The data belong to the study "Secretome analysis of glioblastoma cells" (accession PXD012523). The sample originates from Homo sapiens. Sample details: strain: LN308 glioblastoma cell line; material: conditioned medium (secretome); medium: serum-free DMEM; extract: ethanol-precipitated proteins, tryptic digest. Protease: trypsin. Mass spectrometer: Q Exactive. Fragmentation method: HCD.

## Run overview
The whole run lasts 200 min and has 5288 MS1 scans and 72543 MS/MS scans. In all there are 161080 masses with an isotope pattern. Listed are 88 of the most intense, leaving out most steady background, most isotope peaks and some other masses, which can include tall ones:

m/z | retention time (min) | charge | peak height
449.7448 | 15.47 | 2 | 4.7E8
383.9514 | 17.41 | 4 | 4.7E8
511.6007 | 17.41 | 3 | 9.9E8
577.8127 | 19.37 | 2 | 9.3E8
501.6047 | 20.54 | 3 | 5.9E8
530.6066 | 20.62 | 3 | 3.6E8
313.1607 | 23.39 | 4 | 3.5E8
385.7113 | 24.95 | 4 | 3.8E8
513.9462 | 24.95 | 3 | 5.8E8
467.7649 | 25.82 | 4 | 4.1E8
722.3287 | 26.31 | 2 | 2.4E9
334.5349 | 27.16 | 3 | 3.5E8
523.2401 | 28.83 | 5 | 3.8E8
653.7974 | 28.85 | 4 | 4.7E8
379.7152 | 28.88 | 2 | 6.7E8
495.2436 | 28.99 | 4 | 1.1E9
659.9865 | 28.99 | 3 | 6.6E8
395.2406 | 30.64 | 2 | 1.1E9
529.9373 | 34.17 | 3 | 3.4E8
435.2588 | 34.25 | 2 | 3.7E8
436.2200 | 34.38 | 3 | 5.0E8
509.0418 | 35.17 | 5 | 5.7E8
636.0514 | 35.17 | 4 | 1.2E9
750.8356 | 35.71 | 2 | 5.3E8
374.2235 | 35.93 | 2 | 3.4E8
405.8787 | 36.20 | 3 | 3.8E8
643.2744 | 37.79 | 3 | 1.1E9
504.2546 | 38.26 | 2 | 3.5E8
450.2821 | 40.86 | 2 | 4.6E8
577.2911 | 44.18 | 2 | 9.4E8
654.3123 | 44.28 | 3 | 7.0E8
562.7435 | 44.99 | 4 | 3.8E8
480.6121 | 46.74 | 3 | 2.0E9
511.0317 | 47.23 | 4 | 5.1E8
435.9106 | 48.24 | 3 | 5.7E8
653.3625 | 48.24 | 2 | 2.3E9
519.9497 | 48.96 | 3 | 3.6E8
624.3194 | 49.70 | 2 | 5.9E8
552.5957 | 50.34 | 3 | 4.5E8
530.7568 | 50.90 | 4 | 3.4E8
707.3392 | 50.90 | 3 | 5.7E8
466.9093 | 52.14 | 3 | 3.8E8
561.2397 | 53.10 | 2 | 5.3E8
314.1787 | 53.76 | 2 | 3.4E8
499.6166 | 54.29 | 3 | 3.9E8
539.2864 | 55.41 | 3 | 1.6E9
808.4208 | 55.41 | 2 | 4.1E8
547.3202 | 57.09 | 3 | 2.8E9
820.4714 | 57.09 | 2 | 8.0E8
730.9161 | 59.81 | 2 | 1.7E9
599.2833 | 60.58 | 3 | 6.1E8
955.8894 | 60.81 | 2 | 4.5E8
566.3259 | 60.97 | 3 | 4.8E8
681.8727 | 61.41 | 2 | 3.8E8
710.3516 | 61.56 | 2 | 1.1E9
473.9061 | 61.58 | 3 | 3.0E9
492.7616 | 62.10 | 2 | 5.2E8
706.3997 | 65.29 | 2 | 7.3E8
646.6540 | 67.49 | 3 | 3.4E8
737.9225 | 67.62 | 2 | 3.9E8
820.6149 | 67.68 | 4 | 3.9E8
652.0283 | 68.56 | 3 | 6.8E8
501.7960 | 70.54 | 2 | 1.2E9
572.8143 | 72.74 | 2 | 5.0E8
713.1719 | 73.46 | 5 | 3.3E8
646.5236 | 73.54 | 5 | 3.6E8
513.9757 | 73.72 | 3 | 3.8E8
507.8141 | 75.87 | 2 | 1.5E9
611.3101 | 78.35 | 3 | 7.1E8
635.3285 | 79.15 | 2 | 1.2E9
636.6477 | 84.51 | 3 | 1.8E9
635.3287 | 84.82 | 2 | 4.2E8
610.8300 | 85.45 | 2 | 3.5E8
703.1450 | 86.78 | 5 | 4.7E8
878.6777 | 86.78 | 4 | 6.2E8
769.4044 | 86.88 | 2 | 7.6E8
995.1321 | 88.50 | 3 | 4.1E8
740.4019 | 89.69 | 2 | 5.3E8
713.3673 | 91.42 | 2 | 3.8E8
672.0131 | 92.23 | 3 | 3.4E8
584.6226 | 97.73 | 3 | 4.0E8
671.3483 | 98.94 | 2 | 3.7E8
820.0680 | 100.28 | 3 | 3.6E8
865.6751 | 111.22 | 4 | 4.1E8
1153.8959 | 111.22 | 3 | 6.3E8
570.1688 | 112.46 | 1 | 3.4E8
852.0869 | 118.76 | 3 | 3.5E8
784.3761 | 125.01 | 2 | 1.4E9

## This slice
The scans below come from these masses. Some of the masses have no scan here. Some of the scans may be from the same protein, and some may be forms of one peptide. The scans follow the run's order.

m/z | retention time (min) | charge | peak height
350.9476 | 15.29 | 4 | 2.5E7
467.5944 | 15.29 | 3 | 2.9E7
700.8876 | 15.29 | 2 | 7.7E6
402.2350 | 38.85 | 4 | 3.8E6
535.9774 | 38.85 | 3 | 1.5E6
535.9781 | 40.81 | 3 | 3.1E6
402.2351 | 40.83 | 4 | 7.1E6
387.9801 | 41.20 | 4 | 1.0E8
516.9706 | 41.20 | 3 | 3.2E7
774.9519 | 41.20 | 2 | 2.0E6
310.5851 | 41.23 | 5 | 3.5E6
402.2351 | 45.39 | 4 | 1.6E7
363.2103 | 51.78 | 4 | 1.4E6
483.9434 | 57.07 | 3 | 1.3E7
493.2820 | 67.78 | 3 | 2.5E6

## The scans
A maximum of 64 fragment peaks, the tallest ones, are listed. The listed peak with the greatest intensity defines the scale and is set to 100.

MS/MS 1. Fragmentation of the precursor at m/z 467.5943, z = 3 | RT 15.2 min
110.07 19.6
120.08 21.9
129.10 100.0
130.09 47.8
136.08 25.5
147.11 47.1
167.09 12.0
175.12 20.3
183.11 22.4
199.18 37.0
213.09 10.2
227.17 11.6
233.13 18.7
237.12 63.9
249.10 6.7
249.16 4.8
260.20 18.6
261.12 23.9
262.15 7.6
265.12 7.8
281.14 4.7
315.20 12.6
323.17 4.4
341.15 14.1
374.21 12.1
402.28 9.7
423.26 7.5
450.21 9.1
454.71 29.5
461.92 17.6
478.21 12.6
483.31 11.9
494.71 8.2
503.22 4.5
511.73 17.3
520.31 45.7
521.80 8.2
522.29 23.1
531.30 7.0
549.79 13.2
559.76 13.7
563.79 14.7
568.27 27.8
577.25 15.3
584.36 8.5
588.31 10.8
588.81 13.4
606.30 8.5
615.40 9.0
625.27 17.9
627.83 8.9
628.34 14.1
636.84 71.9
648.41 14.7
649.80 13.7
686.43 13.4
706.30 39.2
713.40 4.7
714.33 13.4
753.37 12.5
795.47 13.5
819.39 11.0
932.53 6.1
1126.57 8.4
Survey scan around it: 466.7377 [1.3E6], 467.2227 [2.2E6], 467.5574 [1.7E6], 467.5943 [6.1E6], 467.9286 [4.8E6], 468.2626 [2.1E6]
Assigned peaks: [(129.10, "y1-H2O"), (636.84, "y10²⁺"), (130.09, "y1-NH3"), (147.11, "y1"), (520.31, "y4"), (136.08, "immonium Y"), (522.29, "y8-NH3²⁺"), (120.08, "immonium F"), (110.07, "immonium H"), (260.20, "y2"), (625.27, "PDQHF internal"), (461.92, "precursor-NH3³⁺"), (648.41, "y5"), (341.15, "PDQ internal"), (795.47, "y6"), (588.81, "y9²⁺ 13C"), (478.21, "PDQH internal"), (753.37, "b6"), (374.21, "PYL internal"), (588.31, "y9²⁺"), (627.83, "b10²⁺"), (606.30, "b5"), (423.26, "y3"), (932.53, "y7"), (323.17, "b3-H2O")]
Proposed peptides:
1. KPDQHFKPYLK (secure)

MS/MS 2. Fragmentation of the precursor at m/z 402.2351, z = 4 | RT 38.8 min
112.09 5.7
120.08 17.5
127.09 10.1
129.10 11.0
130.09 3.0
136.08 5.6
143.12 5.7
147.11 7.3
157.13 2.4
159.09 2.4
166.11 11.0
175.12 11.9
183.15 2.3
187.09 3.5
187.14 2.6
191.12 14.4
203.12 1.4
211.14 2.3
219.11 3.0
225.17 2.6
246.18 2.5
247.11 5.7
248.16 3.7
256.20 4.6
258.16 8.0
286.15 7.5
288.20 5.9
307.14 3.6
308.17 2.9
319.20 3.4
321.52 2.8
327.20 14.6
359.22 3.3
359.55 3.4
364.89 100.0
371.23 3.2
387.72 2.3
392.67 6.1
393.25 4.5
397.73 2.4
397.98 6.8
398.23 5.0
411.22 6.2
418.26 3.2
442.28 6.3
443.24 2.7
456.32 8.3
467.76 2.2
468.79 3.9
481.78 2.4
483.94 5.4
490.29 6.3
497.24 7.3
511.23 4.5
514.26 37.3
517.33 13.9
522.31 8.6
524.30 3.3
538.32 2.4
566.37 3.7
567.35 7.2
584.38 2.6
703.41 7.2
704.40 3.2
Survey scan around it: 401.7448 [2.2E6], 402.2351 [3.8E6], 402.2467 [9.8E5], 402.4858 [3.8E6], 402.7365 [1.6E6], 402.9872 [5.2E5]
Assigned peaks: [(364.89, "y8³⁺"), (514.26, "b4"), (327.20, "y7³⁺"), (191.12, "b3-H2O²⁺"), (175.12, "y1"), (166.11, "y2²⁺"), (127.09, "b2-NH3²⁺"), (497.24, "b4-NH3"), (397.98, "precursor-NH3⁴⁺"), (490.29, "y7²⁺"), (411.22, "b6²⁺"), (112.09, "immonium R-NH3"), (483.94, "y11³⁺"), (398.23, "precursor-NH3⁴⁺ 13C"), (393.25, "y6²⁺"), (524.30, "b8²⁺"), (308.17, "IH(+57.02) internal"), (443.24, "y3-NH3"), (538.32, "y8-NH3²⁺"), (397.73, "precursor-H2O⁴⁺"), (481.78, "y7-NH3²⁺"), (467.76, "b7²⁺")]
Proposed peptides:
1. RIEDIH(+57.02)LLVERR (probable)

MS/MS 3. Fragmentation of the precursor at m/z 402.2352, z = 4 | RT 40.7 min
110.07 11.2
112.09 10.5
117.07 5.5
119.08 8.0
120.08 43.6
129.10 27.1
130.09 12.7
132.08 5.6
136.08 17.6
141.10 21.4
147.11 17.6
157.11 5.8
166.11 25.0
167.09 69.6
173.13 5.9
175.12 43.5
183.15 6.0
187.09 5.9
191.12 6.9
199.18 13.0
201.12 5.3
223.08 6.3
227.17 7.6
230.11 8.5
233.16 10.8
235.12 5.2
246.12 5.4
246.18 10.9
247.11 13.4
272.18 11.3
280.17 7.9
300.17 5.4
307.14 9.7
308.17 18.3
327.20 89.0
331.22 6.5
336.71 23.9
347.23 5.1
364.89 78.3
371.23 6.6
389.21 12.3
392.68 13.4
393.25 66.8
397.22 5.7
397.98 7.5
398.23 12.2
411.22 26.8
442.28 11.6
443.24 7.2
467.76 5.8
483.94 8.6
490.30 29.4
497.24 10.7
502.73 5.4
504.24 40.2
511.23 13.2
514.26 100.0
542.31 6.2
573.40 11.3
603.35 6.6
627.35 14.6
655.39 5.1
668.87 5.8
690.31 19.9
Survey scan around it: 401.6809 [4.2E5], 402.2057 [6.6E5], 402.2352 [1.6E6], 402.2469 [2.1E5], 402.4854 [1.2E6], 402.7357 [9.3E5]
The same precursor as scan 2, but 2 min later. The peaks in common include that scan's b7²⁺, y1, y2²⁺, y6²⁺, y7²⁺, y7³⁺, y8³⁺ and y11³⁺.
Assigned peaks: [(514.26, "b4"), (327.20, "y7³⁺"), (364.89, "y8³⁺"), (393.25, "y6²⁺"), (175.12, "y1"), (490.30, "y7²⁺"), (411.22, "b6²⁺"), (166.11, "y2²⁺"), (336.71, "y5²⁺"), (308.17, "IH(+57.02) internal"), (627.35, "b5"), (199.18, "LL-CO internal"), (398.23, "precursor-NH3⁴⁺ 13C"), (110.07, "immonium H"), (497.24, "b4-NH3"), (112.09, "immonium R-NH3"), (483.94, "y11³⁺"), (280.17, "y4²⁺"), (227.17, "LL internal"), (397.98, "precursor-NH3⁴⁺"), (443.24, "y3-NH3"), (191.12, "b3-H2O²⁺"), (331.22, "y2"), (542.31, "y4-NH3"), (668.87, "y10²⁺"), (467.76, "b7²⁺"), (157.11, "y1-H2O"), (655.39, "y5-NH3")]
Proposed peptides:
1. RIEDIH(+57.02)LLVERR (probable)

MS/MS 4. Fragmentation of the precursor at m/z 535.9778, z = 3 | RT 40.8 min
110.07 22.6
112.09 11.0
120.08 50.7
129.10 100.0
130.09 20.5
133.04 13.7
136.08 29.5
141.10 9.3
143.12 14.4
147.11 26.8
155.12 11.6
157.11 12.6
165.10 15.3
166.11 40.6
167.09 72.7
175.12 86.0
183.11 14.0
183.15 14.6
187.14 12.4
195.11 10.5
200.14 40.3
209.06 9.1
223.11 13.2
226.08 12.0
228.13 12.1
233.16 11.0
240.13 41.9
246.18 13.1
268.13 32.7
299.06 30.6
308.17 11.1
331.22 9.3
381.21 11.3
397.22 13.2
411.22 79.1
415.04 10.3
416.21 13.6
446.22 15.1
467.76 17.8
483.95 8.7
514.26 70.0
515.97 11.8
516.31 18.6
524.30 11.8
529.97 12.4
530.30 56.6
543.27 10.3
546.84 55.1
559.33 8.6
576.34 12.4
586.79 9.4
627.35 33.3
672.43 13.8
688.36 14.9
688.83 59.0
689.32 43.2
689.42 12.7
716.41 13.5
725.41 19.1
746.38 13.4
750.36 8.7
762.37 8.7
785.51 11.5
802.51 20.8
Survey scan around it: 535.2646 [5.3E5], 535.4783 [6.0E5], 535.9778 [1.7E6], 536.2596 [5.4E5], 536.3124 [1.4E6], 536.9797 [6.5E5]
Same neutral mass as scan 3, at another charge and at about the same time. Recurring here: scan 3's b4, b5, b6²⁺, b7²⁺, y1, y2, y2²⁺ and y11³⁺.
Assigned peaks: [(175.12, "y1"), (411.22, "b6²⁺"), (514.26, "b4"), (530.30, "precursor-NH3³⁺"), (546.84, "y8²⁺"), (166.11, "y2²⁺"), (627.35, "b5"), (110.07, "immonium H"), (725.41, "y11²⁺"), (467.76, "b7²⁺"), (716.41, "b11²⁺"), (157.11, "y1-H2O"), (529.97, "precursor-H2O³⁺"), (524.30, "b8²⁺"), (112.09, "immonium R-NH3"), (331.22, "y2"), (483.95, "y11³⁺"), (559.33, "y4")]
Proposed peptides:
1. RIEDIH(+57.02)LLVERR (probable)

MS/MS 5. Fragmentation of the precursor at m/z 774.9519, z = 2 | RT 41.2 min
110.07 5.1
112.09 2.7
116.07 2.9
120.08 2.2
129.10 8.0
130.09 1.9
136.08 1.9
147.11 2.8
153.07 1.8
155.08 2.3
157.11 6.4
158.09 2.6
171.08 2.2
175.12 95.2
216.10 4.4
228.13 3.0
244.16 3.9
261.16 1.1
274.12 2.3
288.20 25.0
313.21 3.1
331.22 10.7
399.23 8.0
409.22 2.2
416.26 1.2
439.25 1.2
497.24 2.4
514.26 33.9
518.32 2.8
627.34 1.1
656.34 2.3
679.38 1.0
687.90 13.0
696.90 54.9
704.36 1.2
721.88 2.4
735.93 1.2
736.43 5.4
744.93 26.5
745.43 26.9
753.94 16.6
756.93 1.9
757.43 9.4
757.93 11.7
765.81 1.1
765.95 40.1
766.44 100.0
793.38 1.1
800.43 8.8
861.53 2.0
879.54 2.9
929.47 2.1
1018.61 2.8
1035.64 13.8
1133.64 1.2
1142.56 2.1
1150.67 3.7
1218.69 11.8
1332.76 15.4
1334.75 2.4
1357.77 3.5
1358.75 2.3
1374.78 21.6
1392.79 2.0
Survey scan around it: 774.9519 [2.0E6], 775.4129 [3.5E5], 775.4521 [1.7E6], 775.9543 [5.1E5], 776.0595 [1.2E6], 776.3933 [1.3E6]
Relative to scan 2, this peptide measures about 57.02 Da lighter. Shared peaks include scan 2's b4 and y1. Shifted by that mass, divided by the ion's charge: scan 2's b7²⁺ to 439.25.
Assigned peaks: [(766.44, "precursor-NH3²⁺"), (175.12, "y1"), (696.90, "y11²⁺"), (765.95, "precursor-H2O²⁺"), (514.26, "b4"), (1374.78, "b11"), (1035.64, "y8"), (687.90, "b11²⁺"), (1218.69, "b10"), (331.22, "y2"), (399.23, "b3"), (157.11, "y1-H2O"), (110.07, "immonium H"), (1150.67, "y9"), (1357.77, "b11-NH3"), (313.21, "y2-H2O"), (1018.61, "y8-NH3"), (518.32, "y8²⁺"), (112.09, "immonium R-NH3"), (158.09, "y1-NH3"), (497.24, "b4-NH3"), (1392.79, "y11"), (439.25, "b7²⁺"), (1133.64, "y9-NH3"), (679.38, "b11-NH3²⁺")]
Proposed peptides:
1. RIEDIHLLVERR (secure)

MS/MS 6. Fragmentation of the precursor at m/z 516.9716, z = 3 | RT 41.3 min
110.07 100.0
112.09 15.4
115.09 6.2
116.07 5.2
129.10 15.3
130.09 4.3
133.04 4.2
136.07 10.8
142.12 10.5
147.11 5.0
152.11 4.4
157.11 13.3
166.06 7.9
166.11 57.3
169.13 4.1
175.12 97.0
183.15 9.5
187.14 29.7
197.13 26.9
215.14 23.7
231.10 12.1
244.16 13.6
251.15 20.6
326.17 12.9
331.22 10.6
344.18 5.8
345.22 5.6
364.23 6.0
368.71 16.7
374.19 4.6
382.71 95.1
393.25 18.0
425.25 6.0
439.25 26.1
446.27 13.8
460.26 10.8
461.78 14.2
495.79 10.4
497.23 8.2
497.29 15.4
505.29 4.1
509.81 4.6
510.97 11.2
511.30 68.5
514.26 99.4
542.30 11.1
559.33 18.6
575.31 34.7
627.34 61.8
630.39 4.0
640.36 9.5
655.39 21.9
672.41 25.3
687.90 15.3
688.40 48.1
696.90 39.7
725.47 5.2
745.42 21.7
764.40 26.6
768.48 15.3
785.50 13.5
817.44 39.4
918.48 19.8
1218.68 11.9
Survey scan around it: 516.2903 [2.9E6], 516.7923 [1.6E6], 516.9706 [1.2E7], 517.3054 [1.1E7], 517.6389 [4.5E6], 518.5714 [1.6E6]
The same neutral mass as scan 5, at another charge and at about the same time. The peaks in common include scan 5's b4, b7²⁺, b10, b11²⁺, y1, y2 and y11²⁺.
Assigned peaks: [(110.07, "immonium H"), (514.26, "b4"), (175.12, "y1"), (382.71, "b6²⁺"), (511.30, "precursor-NH3³⁺"), (627.34, "b5"), (166.11, "y2²⁺"), (696.90, "y11²⁺"), (764.40, "b6"), (439.25, "b7²⁺"), (672.41, "y5"), (655.39, "y5-NH3"), (251.15, "IH internal"), (559.33, "y4"), (393.25, "y6²⁺"), (112.09, "immonium R-NH3"), (768.48, "y6-NH3"), (687.90, "b11²⁺"), (461.78, "y7²⁺"), (785.50, "y6"), (157.11, "y1-H2O"), (1218.68, "b10"), (510.97, "precursor-H2O³⁺"), (542.30, "y4-NH3"), (460.26, "y3"), (331.22, "y2"), (495.79, "b8²⁺"), (640.36, "y10²⁺"), (497.23, "b4-NH3"), (364.23, "IHL internal"), (374.19, "b6-NH3²⁺"), (509.81, "y8-NH3²⁺")]
Proposed peptides:
1. RIEDIHLLVERR (secure)

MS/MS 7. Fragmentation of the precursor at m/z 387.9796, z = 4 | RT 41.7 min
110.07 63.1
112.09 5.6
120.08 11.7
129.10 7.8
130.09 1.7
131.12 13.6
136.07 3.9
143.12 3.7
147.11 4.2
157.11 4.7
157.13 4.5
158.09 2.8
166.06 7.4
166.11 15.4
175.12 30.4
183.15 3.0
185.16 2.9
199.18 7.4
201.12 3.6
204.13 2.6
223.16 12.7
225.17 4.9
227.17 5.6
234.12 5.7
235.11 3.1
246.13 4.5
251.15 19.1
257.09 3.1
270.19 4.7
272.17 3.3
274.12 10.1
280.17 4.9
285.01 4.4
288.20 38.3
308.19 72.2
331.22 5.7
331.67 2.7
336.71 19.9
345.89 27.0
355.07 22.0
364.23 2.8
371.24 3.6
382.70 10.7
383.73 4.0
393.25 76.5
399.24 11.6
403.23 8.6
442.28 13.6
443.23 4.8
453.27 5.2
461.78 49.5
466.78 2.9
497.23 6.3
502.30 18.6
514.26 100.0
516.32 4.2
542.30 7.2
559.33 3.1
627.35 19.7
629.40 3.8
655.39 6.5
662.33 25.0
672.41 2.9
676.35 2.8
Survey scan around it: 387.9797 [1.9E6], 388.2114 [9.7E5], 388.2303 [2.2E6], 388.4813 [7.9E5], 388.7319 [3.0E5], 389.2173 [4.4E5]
The same neutral mass as scan 5, at another charge and at about the same time. Recurring here: scan 5's b3, b4, y1 and y2.
Assigned peaks: [(514.26, "b4"), (393.25, "y6²⁺"), (308.19, "y7³⁺"), (110.07, "immonium H"), (461.78, "y7²⁺"), (175.12, "y1"), (345.89, "y8³⁺"), (336.71, "y5²⁺"), (627.35, "b5"), (251.15, "IH internal"), (166.11, "y2²⁺"), (223.16, "IH-CO internal"), (399.24, "b3"), (382.70, "b6²⁺"), (199.18, "LL-CO internal"), (542.30, "y4-NH3"), (655.39, "y5-NH3"), (497.23, "b4-NH3"), (331.22, "y2"), (112.09, "immonium R-NH3"), (227.17, "LL internal"), (453.27, "y7-NH3²⁺"), (280.17, "y4²⁺"), (443.23, "y3-NH3"), (270.19, "b2"), (157.11, "y1-H2O"), (371.24, "a3"), (559.33, "y4"), (672.41, "y5"), (158.09, "y1-NH3"), (364.23, "IHL internal")]
Proposed peptides:
1. RIEDIHLLVERR (secure)

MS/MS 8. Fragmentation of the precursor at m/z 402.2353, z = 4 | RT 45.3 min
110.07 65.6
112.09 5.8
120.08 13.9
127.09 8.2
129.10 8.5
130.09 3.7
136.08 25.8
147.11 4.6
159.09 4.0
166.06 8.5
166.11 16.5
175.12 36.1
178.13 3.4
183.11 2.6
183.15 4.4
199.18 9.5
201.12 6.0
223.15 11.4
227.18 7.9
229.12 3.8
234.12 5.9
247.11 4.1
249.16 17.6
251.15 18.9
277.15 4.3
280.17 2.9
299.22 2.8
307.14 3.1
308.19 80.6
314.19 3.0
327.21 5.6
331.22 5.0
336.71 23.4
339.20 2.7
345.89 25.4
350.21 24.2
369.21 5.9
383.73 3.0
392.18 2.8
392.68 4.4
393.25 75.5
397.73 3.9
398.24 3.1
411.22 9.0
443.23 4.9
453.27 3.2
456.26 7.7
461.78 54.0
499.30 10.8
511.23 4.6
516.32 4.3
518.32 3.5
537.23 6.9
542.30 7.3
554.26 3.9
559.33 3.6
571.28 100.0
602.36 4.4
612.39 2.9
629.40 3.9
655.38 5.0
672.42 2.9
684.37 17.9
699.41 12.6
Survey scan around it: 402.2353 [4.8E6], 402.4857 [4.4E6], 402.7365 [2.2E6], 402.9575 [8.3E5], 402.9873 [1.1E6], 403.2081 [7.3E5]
Same precursor as scan 3, but 5 min later. A modification may sit on another residue here, which would move the fragments between the two sites. Recurring here: scan 3's b6²⁺, y1, y2, y2²⁺, y4²⁺, y5²⁺ and y6²⁺.
Assigned peaks: [(571.28, "b4"), (308.19, "y7³⁺"), (393.25, "y6²⁺"), (110.07, "immonium H"), (461.78, "y7²⁺"), (175.12, "y1"), (345.89, "y8³⁺"), (336.71, "y5²⁺"), (251.15, "IH internal"), (684.37, "b5"), (166.11, "y2²⁺"), (223.15, "IH-CO internal"), (199.18, "LL-CO internal"), (411.22, "b6²⁺"), (227.18, "LL internal"), (456.26, "b3"), (542.30, "y4-NH3"), (201.12, "DI-CO internal"), (112.09, "immonium R-NH3"), (327.21, "b2"), (655.38, "y5-NH3"), (331.22, "y2"), (443.23, "y3-NH3"), (554.26, "b4-NH3"), (229.12, "DI internal"), (559.33, "y4"), (518.32, "y8²⁺"), (453.27, "y7-NH3²⁺"), (314.19, "y2-NH3"), (672.42, "y5"), (280.17, "y4²⁺"), (299.22, "a2")]
Proposed peptides:
1. (+57.02)-RIEDIHLLVERR (favoured)

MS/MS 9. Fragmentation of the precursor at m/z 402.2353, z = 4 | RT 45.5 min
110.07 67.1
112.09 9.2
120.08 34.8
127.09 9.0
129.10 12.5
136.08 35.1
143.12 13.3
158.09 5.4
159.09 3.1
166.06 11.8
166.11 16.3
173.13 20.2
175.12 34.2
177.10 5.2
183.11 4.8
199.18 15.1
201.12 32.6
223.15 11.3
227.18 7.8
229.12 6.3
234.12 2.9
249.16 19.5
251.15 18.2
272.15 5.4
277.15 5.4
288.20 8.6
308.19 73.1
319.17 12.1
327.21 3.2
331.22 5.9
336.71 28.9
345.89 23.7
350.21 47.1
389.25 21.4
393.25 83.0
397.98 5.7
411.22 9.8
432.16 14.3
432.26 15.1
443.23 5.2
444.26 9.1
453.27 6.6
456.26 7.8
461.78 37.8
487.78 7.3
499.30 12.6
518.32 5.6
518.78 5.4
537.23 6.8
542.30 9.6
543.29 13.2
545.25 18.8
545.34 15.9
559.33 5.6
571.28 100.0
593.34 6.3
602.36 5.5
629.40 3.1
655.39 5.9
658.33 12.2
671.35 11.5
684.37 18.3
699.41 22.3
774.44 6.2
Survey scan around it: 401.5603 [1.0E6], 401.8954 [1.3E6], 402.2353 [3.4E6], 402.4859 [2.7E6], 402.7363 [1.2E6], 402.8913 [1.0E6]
The same precursor as scan 3, but 5 min later. A modification may sit on another residue here, which would move the fragments between the two sites. The peaks in common include that scan's b6²⁺, y1, y2, y2²⁺, y5²⁺ and y6²⁺.
Assigned peaks: [(571.28, "b4"), (393.25, "y6²⁺"), (308.19, "y7³⁺"), (110.07, "immonium H"), (461.78, "y7²⁺"), (175.12, "y1"), (201.12, "DI-CO internal"), (336.71, "y5²⁺"), (345.89, "y8³⁺"), (684.37, "b5"), (251.15, "IH internal"), (166.11, "y2²⁺"), (199.18, "LL-CO internal"), (543.29, "a4"), (223.15, "IH-CO internal"), (411.22, "b6²⁺"), (542.30, "y4-NH3"), (112.09, "immonium R-NH3"), (456.26, "b3"), (227.18, "LL internal"), (453.27, "y7-NH3²⁺"), (229.12, "DI internal"), (655.39, "y5-NH3"), (331.22, "y2"), (397.98, "precursor-NH3⁴⁺"), (518.32, "y8²⁺"), (559.33, "y4"), (158.09, "y1-NH3"), (443.23, "y3-NH3"), (327.21, "b2")]
Proposed peptides:
1. (+57.02)-RIEDIHLLVERR (uncertain)
2. RIE(+57.02)DIHLLVERR (outside chance)
The doubt is over which residue is modified.

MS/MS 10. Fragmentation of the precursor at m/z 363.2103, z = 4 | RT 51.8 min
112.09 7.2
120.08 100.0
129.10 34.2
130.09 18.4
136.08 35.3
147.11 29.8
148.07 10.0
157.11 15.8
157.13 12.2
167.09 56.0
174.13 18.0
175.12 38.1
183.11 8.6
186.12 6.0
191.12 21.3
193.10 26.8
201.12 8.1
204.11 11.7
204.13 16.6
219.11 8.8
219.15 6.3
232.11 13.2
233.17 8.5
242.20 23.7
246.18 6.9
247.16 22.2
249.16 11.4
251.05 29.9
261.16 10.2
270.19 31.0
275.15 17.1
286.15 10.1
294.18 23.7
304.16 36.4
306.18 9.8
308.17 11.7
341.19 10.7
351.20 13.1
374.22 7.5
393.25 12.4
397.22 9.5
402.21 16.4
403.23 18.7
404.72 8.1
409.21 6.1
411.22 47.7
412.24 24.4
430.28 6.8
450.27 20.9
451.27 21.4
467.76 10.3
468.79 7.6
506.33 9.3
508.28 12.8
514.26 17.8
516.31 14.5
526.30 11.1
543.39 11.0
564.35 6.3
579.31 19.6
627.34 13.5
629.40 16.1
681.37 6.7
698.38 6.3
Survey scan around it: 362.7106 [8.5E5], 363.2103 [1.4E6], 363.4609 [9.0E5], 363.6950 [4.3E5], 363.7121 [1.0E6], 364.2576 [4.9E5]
Relative to scan 5, this peptide measures about 99.08 Da lighter. Recurring here: scan 5's b4 and y1. Moved by the same mass, divided by the ion's charge: scan 5's y8²⁺ to 468.79 (y7²⁺ here).
Assigned peaks: [(411.22, "b6²⁺"), (175.12, "y1"), (304.16, "y2"), (270.19, "b2"), (412.24, "y6²⁺"), (242.20, "a2"), (191.12, "b3-H2O²⁺"), (403.23, "y3"), (514.26, "b4"), (402.21, "b6-H2O²⁺"), (629.40, "y5"), (157.11, "y1-H2O"), (516.31, "y4"), (627.34, "b5"), (351.20, "y8³⁺"), (526.30, "y8²⁺"), (467.76, "b7²⁺"), (286.15, "y2-H2O"), (468.79, "y7²⁺"), (112.09, "immonium R-NH3")]
Proposed peptides:
1. RIEDIH(+57.02)LLVER (probable)

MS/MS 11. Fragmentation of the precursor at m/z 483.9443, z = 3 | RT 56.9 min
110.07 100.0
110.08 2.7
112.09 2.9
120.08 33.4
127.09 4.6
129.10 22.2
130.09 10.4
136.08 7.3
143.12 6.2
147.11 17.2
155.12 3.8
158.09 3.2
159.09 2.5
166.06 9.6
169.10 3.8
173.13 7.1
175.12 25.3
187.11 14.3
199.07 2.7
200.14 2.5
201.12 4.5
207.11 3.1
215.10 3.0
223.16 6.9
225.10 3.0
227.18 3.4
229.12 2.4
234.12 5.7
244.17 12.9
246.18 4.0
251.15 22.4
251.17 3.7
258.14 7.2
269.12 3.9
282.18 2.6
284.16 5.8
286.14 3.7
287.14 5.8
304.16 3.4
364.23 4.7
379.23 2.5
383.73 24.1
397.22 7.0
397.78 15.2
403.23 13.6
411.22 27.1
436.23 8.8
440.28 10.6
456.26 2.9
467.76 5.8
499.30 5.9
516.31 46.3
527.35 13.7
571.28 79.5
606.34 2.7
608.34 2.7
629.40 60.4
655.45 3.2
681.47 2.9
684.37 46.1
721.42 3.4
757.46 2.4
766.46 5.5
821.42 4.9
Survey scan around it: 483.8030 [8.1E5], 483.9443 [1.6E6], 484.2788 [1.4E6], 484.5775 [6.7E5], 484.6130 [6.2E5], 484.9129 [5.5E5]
Same neutral mass as scan 10, in a different charge state, but 5 min later. A modification may sit on another residue here, which would move the fragments between the two sites. Shared peaks include scan 10's b6²⁺, b7²⁺, y1, y2, y3, y4 and y5.
Assigned peaks: [(110.07, "immonium H"), (571.28, "b4"), (629.40, "y5"), (516.31, "y4"), (684.37, "b5"), (411.22, "b6²⁺"), (175.12, "y1"), (383.73, "y6²⁺"), (251.15, "IH internal"), (403.23, "y3"), (440.28, "y7²⁺"), (223.16, "IH-CO internal"), (287.14, "y2-NH3"), (467.76, "b7²⁺"), (766.46, "y6"), (821.42, "b6"), (364.23, "IHL internal"), (201.12, "DI-CO internal"), (304.16, "y2"), (227.18, "LL internal"), (158.09, "y1-NH3"), (456.26, "b3"), (112.09, "immonium R-NH3"), (229.12, "DI internal")]
Proposed peptides:
1. (+57.02)-RIEDIHLLVER (uncertain)
2. RIE(+57.02)DIHLLVER (outside chance)
The doubt is over which residue is modified.

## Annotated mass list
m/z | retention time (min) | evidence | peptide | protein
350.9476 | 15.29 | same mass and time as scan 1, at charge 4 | KPDQHFKPYLK | ENPP2
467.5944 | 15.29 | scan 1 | KPDQHFKPYLK | ENPP2
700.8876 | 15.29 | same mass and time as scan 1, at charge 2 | KPDQHFKPYLK | ENPP2
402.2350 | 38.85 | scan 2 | RIEDIH(+57.02)LLVERR | ENPP2
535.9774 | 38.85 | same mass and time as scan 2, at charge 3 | RIEDIH(+57.02)LLVERR | ENPP2
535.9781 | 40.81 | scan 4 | RIEDIH(+57.02)LLVERR | ENPP2
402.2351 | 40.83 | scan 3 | RIEDIH(+57.02)LLVERR | ENPP2
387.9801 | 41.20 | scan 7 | RIEDIHLLVERR | ENPP2
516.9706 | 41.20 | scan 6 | RIEDIHLLVERR | ENPP2
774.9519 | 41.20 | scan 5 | RIEDIHLLVERR | ENPP2
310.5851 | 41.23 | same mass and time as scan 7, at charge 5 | RIEDIHLLVERR | ENPP2
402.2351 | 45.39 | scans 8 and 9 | (+57.02)-RIEDIHLLVERR (uncertain) | ENPP2, if the peptide is right
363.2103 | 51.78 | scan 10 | RIEDIH(+57.02)LLVER | ENPP2
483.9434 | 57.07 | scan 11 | (+57.02)-RIEDIHLLVER (uncertain) | ENPP2, if the peptide is right
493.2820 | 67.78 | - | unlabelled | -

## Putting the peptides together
- Scans 1, 2, 3, 4, 5, 6, 7 and 10: 3 peptides of Autotaxin (ENPP2, Q13822). These scans cover residues 416-426 and 440-451 of its 863 residues. Scans 8, 9 and 11 may belong here too.